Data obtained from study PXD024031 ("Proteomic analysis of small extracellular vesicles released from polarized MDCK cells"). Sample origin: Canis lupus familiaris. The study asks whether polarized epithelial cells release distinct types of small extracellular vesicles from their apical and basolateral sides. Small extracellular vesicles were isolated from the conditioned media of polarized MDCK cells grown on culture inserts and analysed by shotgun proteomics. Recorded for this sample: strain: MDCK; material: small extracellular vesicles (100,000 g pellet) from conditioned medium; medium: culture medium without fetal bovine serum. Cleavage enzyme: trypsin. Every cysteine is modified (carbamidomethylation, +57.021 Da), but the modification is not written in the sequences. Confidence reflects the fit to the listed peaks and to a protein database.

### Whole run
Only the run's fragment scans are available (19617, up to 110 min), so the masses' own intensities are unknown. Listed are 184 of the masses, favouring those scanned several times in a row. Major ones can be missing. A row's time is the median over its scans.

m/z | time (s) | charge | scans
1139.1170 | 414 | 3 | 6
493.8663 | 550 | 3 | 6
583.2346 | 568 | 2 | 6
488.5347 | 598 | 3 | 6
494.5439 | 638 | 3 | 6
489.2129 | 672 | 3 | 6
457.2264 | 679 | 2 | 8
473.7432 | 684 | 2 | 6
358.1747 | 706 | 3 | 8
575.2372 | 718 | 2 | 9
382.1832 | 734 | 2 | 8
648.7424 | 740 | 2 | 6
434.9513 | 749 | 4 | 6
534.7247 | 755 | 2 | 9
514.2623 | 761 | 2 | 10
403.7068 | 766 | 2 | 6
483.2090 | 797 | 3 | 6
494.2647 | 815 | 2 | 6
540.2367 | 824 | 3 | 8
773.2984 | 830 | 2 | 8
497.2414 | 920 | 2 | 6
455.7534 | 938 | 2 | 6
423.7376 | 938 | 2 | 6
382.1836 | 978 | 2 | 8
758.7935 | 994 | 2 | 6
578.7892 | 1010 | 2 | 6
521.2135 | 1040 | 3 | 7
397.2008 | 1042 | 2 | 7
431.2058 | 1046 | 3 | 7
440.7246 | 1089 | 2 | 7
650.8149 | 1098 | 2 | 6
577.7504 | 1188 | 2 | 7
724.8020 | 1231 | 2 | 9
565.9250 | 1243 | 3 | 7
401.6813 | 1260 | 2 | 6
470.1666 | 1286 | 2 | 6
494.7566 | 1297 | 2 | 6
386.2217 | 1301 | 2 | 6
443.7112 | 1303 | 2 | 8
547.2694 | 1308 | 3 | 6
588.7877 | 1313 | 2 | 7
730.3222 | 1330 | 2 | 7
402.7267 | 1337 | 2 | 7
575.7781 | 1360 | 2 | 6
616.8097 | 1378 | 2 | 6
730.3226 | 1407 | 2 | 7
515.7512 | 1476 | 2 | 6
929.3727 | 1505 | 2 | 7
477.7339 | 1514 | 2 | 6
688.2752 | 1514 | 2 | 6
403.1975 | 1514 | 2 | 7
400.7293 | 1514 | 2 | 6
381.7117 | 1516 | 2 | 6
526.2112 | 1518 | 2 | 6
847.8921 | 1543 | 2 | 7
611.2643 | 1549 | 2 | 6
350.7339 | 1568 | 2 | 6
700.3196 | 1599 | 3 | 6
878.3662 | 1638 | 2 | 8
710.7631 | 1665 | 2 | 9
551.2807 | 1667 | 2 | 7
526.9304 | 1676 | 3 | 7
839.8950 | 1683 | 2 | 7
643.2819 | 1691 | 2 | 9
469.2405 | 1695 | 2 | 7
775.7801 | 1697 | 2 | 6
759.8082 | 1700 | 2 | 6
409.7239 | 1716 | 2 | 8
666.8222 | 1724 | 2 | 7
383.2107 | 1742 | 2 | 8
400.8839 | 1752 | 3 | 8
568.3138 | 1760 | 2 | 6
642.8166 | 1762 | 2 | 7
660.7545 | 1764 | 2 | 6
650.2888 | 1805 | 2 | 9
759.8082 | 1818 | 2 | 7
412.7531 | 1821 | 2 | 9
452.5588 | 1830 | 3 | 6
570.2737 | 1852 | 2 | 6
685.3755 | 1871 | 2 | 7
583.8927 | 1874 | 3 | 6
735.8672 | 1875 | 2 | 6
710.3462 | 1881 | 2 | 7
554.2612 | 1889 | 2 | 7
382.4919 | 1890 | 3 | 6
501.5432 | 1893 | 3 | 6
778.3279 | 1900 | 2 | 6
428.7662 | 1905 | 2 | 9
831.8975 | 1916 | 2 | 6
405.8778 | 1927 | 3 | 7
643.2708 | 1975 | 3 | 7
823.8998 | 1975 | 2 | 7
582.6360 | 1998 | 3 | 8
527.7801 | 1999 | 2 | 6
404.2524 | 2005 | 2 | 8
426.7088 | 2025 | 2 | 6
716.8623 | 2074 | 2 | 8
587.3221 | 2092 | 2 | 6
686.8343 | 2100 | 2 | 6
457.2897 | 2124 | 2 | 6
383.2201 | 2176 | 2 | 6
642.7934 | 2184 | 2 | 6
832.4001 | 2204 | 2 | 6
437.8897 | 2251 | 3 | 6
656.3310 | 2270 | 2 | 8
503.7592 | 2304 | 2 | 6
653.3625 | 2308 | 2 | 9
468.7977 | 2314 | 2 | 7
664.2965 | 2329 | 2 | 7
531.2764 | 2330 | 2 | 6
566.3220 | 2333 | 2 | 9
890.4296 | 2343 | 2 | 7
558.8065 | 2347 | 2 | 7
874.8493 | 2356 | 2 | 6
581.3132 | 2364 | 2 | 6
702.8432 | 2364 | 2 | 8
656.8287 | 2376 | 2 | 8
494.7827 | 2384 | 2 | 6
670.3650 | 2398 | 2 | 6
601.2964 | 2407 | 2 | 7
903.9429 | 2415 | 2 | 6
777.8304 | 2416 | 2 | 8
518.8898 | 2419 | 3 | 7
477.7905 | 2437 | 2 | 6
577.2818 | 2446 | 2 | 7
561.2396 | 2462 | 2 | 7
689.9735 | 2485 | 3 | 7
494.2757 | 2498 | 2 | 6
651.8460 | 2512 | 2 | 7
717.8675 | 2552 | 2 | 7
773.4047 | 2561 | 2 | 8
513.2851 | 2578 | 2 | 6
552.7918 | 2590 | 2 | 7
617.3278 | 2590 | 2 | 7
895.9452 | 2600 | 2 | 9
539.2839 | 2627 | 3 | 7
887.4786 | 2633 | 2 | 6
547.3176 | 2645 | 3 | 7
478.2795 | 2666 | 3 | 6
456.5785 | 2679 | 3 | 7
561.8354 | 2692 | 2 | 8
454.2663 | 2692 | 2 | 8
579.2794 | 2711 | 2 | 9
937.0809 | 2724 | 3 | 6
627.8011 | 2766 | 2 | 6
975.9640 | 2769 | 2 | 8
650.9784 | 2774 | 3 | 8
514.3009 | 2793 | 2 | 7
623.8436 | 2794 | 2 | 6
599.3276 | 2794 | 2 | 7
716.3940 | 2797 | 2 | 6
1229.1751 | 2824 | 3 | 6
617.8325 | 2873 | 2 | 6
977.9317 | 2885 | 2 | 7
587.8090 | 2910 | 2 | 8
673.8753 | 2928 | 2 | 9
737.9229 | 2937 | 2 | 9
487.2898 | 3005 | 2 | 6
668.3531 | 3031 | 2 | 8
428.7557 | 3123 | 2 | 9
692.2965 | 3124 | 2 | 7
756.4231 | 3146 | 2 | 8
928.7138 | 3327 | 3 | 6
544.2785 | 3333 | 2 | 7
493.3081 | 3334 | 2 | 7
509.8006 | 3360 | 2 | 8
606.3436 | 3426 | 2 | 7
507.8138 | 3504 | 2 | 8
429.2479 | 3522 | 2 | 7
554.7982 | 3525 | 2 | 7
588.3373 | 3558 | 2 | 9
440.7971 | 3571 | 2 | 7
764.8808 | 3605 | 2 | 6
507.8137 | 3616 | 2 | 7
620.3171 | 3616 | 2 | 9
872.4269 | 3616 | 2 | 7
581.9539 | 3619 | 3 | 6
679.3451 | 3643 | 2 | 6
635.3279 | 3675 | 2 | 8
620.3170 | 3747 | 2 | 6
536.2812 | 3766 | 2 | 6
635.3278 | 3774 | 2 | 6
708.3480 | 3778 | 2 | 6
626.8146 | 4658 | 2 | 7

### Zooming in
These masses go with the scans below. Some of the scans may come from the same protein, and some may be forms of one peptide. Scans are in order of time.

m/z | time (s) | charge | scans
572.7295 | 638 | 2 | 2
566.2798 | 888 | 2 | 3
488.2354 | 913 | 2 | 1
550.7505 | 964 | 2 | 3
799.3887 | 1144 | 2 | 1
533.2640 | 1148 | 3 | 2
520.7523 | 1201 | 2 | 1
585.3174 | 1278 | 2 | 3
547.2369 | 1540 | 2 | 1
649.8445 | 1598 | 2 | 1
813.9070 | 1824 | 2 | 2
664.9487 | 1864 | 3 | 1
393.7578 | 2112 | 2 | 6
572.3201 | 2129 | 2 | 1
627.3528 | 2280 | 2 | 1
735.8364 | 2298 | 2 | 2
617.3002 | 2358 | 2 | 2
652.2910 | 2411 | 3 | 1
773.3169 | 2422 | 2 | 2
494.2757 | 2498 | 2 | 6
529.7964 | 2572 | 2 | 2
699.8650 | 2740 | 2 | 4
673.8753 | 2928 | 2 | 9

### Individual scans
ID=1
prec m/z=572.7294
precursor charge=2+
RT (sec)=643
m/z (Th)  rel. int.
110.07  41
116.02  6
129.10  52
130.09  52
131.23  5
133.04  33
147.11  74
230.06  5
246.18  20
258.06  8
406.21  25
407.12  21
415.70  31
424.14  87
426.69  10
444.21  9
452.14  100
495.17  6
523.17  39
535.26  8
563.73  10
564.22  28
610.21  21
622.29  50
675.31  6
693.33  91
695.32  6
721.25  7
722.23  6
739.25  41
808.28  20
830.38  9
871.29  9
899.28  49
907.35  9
Candidates: unassigned

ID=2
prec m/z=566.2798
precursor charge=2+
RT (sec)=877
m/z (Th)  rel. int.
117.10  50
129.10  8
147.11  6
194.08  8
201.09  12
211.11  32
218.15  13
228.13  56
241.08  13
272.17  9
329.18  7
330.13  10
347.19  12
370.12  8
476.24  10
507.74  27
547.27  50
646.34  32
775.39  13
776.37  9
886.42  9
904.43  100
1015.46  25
Candidates:
* VQEEVAEEAK - 0.99
Source protein: Gamma-synuclein (SNCG, A0A8C0LYY3)
Identified fragments: 129.10 -> y1-H2O | 147.11 -> y1 | 201.09 -> internal AE | 211.11 -> b2-NH3 | 218.15 -> y2 | 228.13 -> b2 | 329.18 -> a3 | 330.13 -> internal AEE | 347.19 -> y3 | 476.24 -> y4 | 507.74 -> y9-H2O 2+ | 547.27 -> y5 | 646.34 -> y6 | 775.39 -> y7 | 886.42 -> y8-H2O | 904.43 -> y8 | 1015.46 -> y9-NH3

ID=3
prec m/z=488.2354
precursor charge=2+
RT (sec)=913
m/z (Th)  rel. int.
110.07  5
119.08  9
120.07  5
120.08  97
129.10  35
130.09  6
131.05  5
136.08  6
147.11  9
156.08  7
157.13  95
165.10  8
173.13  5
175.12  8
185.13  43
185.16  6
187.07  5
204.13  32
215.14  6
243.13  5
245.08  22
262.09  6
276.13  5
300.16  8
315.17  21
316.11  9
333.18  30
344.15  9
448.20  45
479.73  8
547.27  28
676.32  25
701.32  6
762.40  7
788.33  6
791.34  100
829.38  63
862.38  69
Candidates:
* LADEVDEGK - 0.99
Source protein: Plexin-B2 (PLXNB2, A0A8C0SRY6)
Identified fragments: 129.10 -> y1-H2O | 130.09 -> y1-NH3 | 147.11 -> y1 | 157.13 -> a2 | 185.13 -> b2 | 187.07 -> internal AD | 204.13 -> y2 | 245.08 -> internal DE | 300.16 -> b3 | 315.17 -> y3-H2O | 316.11 -> internal ADE | 333.18 -> y3 | 344.15 -> internal DEV | 448.20 -> y4 | 479.73 -> parent-NH3 2+ | 547.27 -> y5 | 676.32 -> y6 | 791.34 -> y7 | 862.38 -> y8

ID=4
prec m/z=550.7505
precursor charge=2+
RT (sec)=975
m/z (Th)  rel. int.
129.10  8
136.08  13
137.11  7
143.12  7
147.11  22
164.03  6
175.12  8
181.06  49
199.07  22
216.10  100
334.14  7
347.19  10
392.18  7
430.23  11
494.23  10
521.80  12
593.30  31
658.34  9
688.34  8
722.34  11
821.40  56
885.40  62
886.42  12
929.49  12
Candidates:
* SQYEVM(ox)AEK - 0.99
Source protein: Keratin, type I cytoskeletal 19 (KRT14, A0A8I3NXE8) (or a close relative)
Identified fragments: 129.10 -> y1-H2O | 136.08 -> imm Y | 147.11 -> y1 | 199.07 -> b2-NH3 | 216.10 -> b2 | 347.19 -> y3 | 392.18 -> internal YEV | 430.23 -> y4-CH4SO | 494.23 -> y4 | 593.30 -> y5 | 658.34 -> y6-CH4SO | 722.34 -> y6 | 821.40 -> y7-CH4SO | 885.40 -> y7

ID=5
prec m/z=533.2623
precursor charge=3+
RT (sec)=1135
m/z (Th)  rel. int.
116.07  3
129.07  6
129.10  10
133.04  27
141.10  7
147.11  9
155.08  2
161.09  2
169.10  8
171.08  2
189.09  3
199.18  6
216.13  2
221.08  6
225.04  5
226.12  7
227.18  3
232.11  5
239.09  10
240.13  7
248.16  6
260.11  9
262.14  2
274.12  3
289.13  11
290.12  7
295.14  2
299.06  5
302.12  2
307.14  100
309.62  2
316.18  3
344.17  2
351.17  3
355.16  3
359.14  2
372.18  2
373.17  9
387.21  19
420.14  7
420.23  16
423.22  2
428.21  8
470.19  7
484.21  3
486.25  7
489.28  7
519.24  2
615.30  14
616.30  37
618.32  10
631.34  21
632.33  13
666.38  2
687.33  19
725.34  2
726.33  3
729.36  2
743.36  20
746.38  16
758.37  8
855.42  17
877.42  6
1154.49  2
Candidates:
* KEDLEQPAAPQEDK - 0.99
Source protein: Gamma-synuclein (SNCG, A0A8C0LYY3)
Identified fragments: 129.10 -> y1-H2O | 147.11 -> y1 | 240.13 -> b2-H2O | 262.14 -> y2 | 344.17 -> y6 2+ | 355.16 -> b3-H2O | 372.18 -> b6 2+ | 373.17 -> b3 | 428.21 -> y8 2+ | 470.19 -> internal PQED | 486.25 -> b4 | 519.24 -> y4 | 615.30 -> b5 | 616.30 -> y5 | 687.33 -> y6 | 725.34 -> b6-H2O | 726.33 -> b13 2+ | 743.36 -> b6 | 758.37 -> y7 | 855.42 -> y8

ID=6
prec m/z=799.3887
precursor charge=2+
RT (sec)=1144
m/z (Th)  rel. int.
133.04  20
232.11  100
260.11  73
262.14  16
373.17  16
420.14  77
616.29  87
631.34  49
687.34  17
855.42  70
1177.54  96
Same neutral mass as scan 5, in a different charge state and at about the same time. Shared peaks include scan 5's b3, y2, y5, y6 and y8.
Candidates:
* KEDLEQPAAPQEDK - 0.90
Source protein: Gamma-synuclein (SNCG, A0A8C0LYY3)
Identified fragments: 262.14 -> y2 | 373.17 -> b3 | 616.29 -> y5 | 687.34 -> y6 | 855.42 -> y8

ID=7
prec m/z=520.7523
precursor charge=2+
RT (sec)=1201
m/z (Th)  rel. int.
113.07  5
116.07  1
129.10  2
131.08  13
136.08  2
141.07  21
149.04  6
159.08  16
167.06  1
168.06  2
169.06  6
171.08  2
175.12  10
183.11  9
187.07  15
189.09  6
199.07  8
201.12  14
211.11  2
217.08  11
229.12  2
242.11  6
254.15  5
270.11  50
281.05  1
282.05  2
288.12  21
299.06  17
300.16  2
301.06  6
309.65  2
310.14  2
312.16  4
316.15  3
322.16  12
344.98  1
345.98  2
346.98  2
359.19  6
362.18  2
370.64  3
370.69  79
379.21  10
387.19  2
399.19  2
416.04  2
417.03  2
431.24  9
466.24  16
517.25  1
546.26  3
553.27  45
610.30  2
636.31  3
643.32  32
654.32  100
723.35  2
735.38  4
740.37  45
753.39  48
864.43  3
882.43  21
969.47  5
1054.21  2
Candidates:
* ASEVTSSGFR - 0.99
Source protein: von Willebrand factor A domain-containing protein 1 (VWA1, A0A8C0Q2Y6)
Identified fragments: 131.08 -> a2 | 141.07 -> b2-H2O | 159.08 -> b2 | 171.08 -> internal TS-H2O | 175.12 -> y1 | 183.11 -> internal VT-H2O | 189.09 -> internal TS | 199.07 -> internal SE-H2O | 201.12 -> internal VT | 211.11 -> internal EV-H2O | 217.08 -> internal SE | 229.12 -> internal EV | 270.11 -> b3-H2O | 288.12 -> b3 | 316.15 -> internal SEV | 359.19 -> a4 | 362.18 -> y3-NH3 | 379.21 -> y3 | 387.19 -> b4 | 466.24 -> y4 | 553.27 -> y5 | 636.31 -> y6-H2O | 654.32 -> y6 | 735.38 -> y7-H2O | 753.39 -> y7 | 864.43 -> y8-H2O | 882.43 -> y8 | 969.47 -> y9
Apparently also in the isolation window: EGIPPDQQR/2 at m/z 520.26, with 187.07 -> b2 | 300.16 -> b3 | 431.24 -> y3 | 546.26 -> y4 | 643.32 -> y5 | 740.37 -> y6

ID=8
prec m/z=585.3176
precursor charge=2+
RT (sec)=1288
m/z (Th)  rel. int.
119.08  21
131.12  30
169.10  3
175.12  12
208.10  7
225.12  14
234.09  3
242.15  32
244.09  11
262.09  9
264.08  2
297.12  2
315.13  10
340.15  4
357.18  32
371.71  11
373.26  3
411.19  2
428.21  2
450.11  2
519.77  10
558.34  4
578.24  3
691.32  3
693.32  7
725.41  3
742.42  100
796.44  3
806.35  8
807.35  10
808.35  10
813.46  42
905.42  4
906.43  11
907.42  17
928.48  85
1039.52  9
Candidates:
* LQGESPLAQAR - 0.90
Source protein: Nuclear receptor interacting protein 2 (NRIP2, A0A8C0TSG9)
Identified fragments: 175.12 -> y1 | 225.12 -> b2-NH3 | 242.15 -> b2 | 297.12 -> internal QGE-H2O | 315.13 -> internal QGE | 371.71 -> y7 2+ | 411.19 -> b4-NH3 | 428.21 -> b4 | 519.77 -> y10-H2O 2+ | 742.42 -> y7 | 928.48 -> y9 | 1039.52 -> y10-NH3
Apparently also in the isolation window: TCVDINECR/2 at m/z 583.75, with 262.09 -> b2 | 578.24 -> y4 | 691.32 -> y5 | 806.35 -> y6 | 905.42 -> y7

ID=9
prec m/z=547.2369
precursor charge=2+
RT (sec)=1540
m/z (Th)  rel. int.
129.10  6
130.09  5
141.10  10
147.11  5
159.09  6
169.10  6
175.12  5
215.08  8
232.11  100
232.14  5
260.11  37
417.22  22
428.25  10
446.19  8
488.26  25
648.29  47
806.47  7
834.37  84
Candidates:
* CVWCAGQGR - 0.99
Source protein: Plexin-B2 (PLXNB2, A0A8C0SRY6)
Identified fragments: 159.09 -> imm W | 175.12 -> y1 | 232.11 -> a2 | 232.14 -> y2 | 260.11 -> b2 | 417.22 -> y4 | 446.19 -> b3 | 488.26 -> y5 | 648.29 -> y6 | 834.37 -> y7

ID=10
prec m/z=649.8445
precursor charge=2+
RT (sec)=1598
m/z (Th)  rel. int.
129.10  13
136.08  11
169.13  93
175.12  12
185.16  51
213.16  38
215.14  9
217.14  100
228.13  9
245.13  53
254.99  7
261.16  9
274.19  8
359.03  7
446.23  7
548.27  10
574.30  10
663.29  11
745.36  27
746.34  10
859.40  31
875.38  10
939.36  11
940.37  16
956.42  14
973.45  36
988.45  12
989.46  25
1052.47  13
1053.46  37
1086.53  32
Candidates:
* LVINNGNGAVGDR - 0.99
Source protein: CD44 antigen (CD44, A0A8I3PCF8)
Identified fragments: 175.12 -> y1 | 185.16 -> a2 | 213.16 -> b2 | 446.23 -> y4 | 574.30 -> y6 | 745.36 -> y8 | 859.40 -> y9 | 956.42 -> y10-NH3 | 973.45 -> y10 | 1086.53 -> y11

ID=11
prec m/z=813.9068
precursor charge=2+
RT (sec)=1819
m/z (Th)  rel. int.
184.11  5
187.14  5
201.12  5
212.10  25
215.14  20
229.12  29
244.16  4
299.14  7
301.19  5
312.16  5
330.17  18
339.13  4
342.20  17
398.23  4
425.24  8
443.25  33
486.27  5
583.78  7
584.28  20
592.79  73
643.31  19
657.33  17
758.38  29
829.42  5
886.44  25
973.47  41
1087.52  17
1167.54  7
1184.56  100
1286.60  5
Candidates:
* LDITPNSGATGNNAGPK - 0.99
Source protein: N-myc downstream regulated 1 (NDRG1, A0A8P0NYY3)
Identified fragments: 184.11 -> internal PN-CO | 187.14 -> internal IT-CO | 201.12 -> a2 | 212.10 -> internal PN | 215.14 -> internal IT | 229.12 -> b2 | 244.16 -> y2 | 299.14 -> internal PNS | 301.19 -> y3 | 312.16 -> internal DIT-H2O | 330.17 -> internal DIT | 342.20 -> b3 | 425.24 -> b4-H2O | 443.25 -> b4 | 486.27 -> y5 | 583.78 -> y13-H2O 2+ | 584.28 -> y13-NH3 2+ | 592.79 -> y13 2+ | 643.31 -> y14 2+ | 657.33 -> y7 | 758.38 -> y8 | 829.42 -> y9 | 886.44 -> y10 | 973.47 -> y11 | 1087.52 -> y12 | 1167.54 -> y13-NH3 | 1184.56 -> y13

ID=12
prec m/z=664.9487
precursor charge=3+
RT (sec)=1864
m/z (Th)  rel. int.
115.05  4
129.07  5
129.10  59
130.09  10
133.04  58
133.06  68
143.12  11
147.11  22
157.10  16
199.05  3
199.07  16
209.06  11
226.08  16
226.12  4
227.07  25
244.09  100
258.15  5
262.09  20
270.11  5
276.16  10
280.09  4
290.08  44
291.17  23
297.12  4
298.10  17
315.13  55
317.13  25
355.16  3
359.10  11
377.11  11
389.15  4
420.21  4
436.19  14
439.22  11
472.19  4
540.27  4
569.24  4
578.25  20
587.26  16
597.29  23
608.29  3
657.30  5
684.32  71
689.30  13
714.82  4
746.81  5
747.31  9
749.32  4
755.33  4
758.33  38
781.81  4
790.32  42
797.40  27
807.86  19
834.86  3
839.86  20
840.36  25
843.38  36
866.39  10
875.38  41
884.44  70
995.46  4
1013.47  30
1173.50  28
Candidates: none found

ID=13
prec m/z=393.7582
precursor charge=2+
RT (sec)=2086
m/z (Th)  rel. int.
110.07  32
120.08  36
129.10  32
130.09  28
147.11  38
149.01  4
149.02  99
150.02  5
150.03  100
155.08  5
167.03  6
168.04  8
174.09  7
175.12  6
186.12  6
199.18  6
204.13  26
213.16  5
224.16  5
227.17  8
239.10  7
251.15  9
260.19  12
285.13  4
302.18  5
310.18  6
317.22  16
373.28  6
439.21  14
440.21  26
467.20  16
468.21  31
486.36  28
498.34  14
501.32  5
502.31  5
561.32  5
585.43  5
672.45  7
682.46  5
Candidates: no peptide assigned

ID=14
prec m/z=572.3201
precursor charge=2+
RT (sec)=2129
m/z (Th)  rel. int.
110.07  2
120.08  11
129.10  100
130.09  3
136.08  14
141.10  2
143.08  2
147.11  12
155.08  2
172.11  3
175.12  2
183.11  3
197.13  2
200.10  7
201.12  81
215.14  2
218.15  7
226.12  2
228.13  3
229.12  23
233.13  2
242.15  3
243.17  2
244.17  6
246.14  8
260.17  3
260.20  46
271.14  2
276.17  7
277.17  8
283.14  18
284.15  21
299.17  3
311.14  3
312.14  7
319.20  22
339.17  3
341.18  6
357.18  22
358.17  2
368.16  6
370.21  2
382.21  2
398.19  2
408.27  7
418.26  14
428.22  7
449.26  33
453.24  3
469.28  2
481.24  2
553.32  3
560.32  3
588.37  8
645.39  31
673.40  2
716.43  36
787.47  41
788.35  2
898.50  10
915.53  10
Candidates:
* DIQAAGGIVTAK - 0.99
Source protein: Glutathione hydrolase (GGT1, A0A8P0P4U8)
Identified fragments: 129.10 -> y1-H2O | 130.09 -> y1-NH3 | 143.08 -> internal AA | 147.11 -> y1 | 172.11 -> internal QA-CO | 200.10 -> internal QA | 201.12 -> a2 | 218.15 -> y2 | 228.13 -> internal GGI | 229.12 -> b2 | 242.15 -> internal IQ | 271.14 -> internal QAA | 299.17 -> internal AGGI | 319.20 -> y3 | 339.17 -> b3-H2O | 357.18 -> b3 | 418.26 -> y4 | 428.22 -> b4 | 449.26 -> y10-H2O 2+ | 481.24 -> b5-H2O | 588.37 -> y6 | 645.39 -> y7 | 716.43 -> y8 | 787.47 -> y9 | 898.50 -> y10-NH3 | 915.53 -> y10

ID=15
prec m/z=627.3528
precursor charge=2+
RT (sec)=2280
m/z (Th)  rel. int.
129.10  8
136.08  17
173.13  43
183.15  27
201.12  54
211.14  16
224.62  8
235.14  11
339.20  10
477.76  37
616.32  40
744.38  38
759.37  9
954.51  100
Candidates:
* SLVPLQAAGQNR - 0.90
Source protein: Plakophilin-2 (A0A8C0TUS5)
Identified fragments: 173.13 -> a2 | 183.15 -> internal PL-CO | 201.12 -> b2 | 211.14 -> internal PL | 477.76 -> y9 2+ | 616.32 -> y6 | 744.38 -> y7 | 954.51 -> y9

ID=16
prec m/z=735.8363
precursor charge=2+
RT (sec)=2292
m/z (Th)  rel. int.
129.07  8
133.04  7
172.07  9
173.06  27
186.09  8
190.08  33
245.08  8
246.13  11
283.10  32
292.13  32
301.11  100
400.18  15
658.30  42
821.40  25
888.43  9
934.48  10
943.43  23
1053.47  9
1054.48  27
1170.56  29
Candidates:
* DGQVQDAVHTQCI - 0.99
Source protein: Chromosome 9 C17orf58 homolog (C9H17orf58, A0A8P0TL09)
Identified fragments: 133.04 -> imm C(cam) | 173.06 -> b2 | 186.09 -> internal GQ | 283.10 -> b3-H2O | 292.13 -> y2 | 301.11 -> b3 | 400.18 -> b4 | 658.30 -> y5 | 943.43 -> y8 | 1053.47 -> y9-H2O | 1054.48 -> y9-NH3 | 1170.56 -> y10

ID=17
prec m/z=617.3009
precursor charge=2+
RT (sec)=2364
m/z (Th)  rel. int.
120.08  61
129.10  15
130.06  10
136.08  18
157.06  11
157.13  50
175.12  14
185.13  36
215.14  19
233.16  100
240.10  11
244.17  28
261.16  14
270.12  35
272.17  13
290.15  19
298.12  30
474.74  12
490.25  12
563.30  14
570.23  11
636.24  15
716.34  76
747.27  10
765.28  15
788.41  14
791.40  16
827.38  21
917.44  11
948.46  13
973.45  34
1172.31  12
Candidates: unassigned

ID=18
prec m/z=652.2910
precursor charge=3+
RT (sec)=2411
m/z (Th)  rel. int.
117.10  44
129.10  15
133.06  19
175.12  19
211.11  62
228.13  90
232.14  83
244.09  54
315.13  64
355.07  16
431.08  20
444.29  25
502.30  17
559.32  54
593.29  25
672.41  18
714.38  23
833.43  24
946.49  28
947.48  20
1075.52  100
Candidates: unknown

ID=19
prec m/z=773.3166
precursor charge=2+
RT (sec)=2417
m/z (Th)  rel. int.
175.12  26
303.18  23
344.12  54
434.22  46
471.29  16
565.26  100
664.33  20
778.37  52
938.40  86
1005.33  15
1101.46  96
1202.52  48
Candidates:
* GGNDTYCNVMMQR - 0.99
Source protein: Ribonuclease 4 (RNASE4, A0A8C0MJ86)
Identified fragments: 175.12 -> y1 | 303.18 -> y2 | 344.12 -> b4 | 434.22 -> y3 | 565.26 -> y4 | 664.33 -> y5 | 778.37 -> y6 | 938.40 -> y7 | 1101.46 -> y8 | 1202.52 -> y9

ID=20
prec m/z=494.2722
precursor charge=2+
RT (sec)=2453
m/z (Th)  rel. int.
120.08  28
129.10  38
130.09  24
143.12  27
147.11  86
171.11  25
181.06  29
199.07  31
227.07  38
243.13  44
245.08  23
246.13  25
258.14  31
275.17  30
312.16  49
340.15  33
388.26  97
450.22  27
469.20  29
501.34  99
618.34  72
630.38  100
Candidates:
* EDIELLQK - 0.99
Source protein: Target of myb1 like 1 membrane trafficking protein (TOM1L1, A0A8C0N8A7)
Identified fragments: 129.10 -> y1-H2O | 130.09 -> y1-NH3 | 147.11 -> y1 | 227.07 -> b2-H2O | 243.13 -> internal IE | 245.08 -> b2 | 258.14 -> y2-NH3 | 275.17 -> y2 | 340.15 -> b3-H2O | 388.26 -> y3 | 469.20 -> b4-H2O | 501.34 -> y4 | 630.38 -> y5

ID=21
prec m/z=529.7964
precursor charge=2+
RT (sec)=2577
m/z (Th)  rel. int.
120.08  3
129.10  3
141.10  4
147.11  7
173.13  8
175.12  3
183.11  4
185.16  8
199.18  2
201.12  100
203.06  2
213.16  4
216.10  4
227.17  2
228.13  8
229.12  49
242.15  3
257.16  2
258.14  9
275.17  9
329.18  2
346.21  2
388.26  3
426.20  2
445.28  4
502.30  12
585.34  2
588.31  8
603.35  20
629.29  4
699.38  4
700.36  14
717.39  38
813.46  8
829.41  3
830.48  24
Candidates:
* DLLNTGGLQK - 0.99
Source protein: Plakophilin-2 (A0A8C0TUS5)
Identified fragments: 129.10 -> y1-H2O | 147.11 -> y1 | 199.18 -> internal LL-CO | 201.12 -> a2 | 216.10 -> internal NT | 227.17 -> internal LL | 228.13 -> internal LN | 229.12 -> b2 | 242.15 -> internal LQ | 257.16 -> y2-H2O | 258.14 -> y2-NH3 | 275.17 -> y2 | 329.18 -> internal LNT | 388.26 -> y3 | 445.28 -> y4 | 502.30 -> y5 | 585.34 -> y6-H2O | 603.35 -> y6 | 699.38 -> y7-H2O | 700.36 -> y7-NH3 | 717.39 -> y7 | 830.48 -> y8

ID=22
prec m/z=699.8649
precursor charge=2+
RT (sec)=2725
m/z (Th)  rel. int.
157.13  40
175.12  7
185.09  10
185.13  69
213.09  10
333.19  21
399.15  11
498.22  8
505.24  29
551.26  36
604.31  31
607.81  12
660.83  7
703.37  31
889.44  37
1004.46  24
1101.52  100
Candidates: unassigned

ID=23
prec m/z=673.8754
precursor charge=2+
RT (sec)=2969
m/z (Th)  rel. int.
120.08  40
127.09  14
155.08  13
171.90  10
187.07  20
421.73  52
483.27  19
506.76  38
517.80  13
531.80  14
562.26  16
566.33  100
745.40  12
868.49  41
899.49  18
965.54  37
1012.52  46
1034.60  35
Candidates: none found

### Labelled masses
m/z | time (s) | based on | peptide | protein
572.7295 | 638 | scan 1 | unassigned | -
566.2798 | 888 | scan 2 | VQEEVAEEAK | SNCG
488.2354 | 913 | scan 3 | LADEVDEGK | PLXNB2
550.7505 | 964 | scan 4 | SQYEVM(ox)AEK | KRT14 (or a close relative)
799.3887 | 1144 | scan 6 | KEDLEQPAAPQEDK | SNCG
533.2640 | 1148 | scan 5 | KEDLEQPAAPQEDK | SNCG
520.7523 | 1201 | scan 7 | ASEVTSSGFR | VWA1
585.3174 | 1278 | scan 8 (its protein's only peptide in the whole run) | LQGESPLAQAR | NRIP2 (rests on one peptide)
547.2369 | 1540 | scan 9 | CVWCAGQGR | PLXNB2
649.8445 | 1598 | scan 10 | LVINNGNGAVGDR | CD44
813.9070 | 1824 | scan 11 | LDITPNSGATGNNAGPK | NDRG1
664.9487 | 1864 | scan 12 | unassigned | -
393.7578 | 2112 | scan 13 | unassigned | -
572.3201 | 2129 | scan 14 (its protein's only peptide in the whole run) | DIQAAGGIVTAK | GGT1 (rests on one peptide)
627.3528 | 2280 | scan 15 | SLVPLQAAGQNR | Plakophilin-2 (A0A8C0TUS5)
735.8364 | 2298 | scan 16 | DGQVQDAVHTQCI | C9H17orf58
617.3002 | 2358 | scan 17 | unassigned | -
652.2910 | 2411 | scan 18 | unassigned | -
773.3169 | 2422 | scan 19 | GGNDTYCNVMMQR | RNASE4
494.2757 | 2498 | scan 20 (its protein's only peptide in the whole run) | EDIELLQK | TOM1L1 (rests on one peptide)
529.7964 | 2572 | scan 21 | DLLNTGGLQK | Plakophilin-2 (A0A8C0TUS5)
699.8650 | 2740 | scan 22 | unassigned | -
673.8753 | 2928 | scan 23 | unassigned | -

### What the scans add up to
- Scans 2, 5 and 6: 2 peptides of Gamma-synuclein (SNCG, A0A8C0LYY3). These scans cover residues 97-110 and 114-123 of its 127 residues.
- Scans 3 and 9: 2 peptides of Plexin-B2 (PLXNB2, A0A8C0SRY6). These scans cover residues 892-900 and 1708-1716 of its 1952 residues.
- Scans 15 and 21: 2 peptides of Plakophilin-2 (A0A8C0TUS5). These scans cover residues 272-283 and 780-789 of its 849 residues.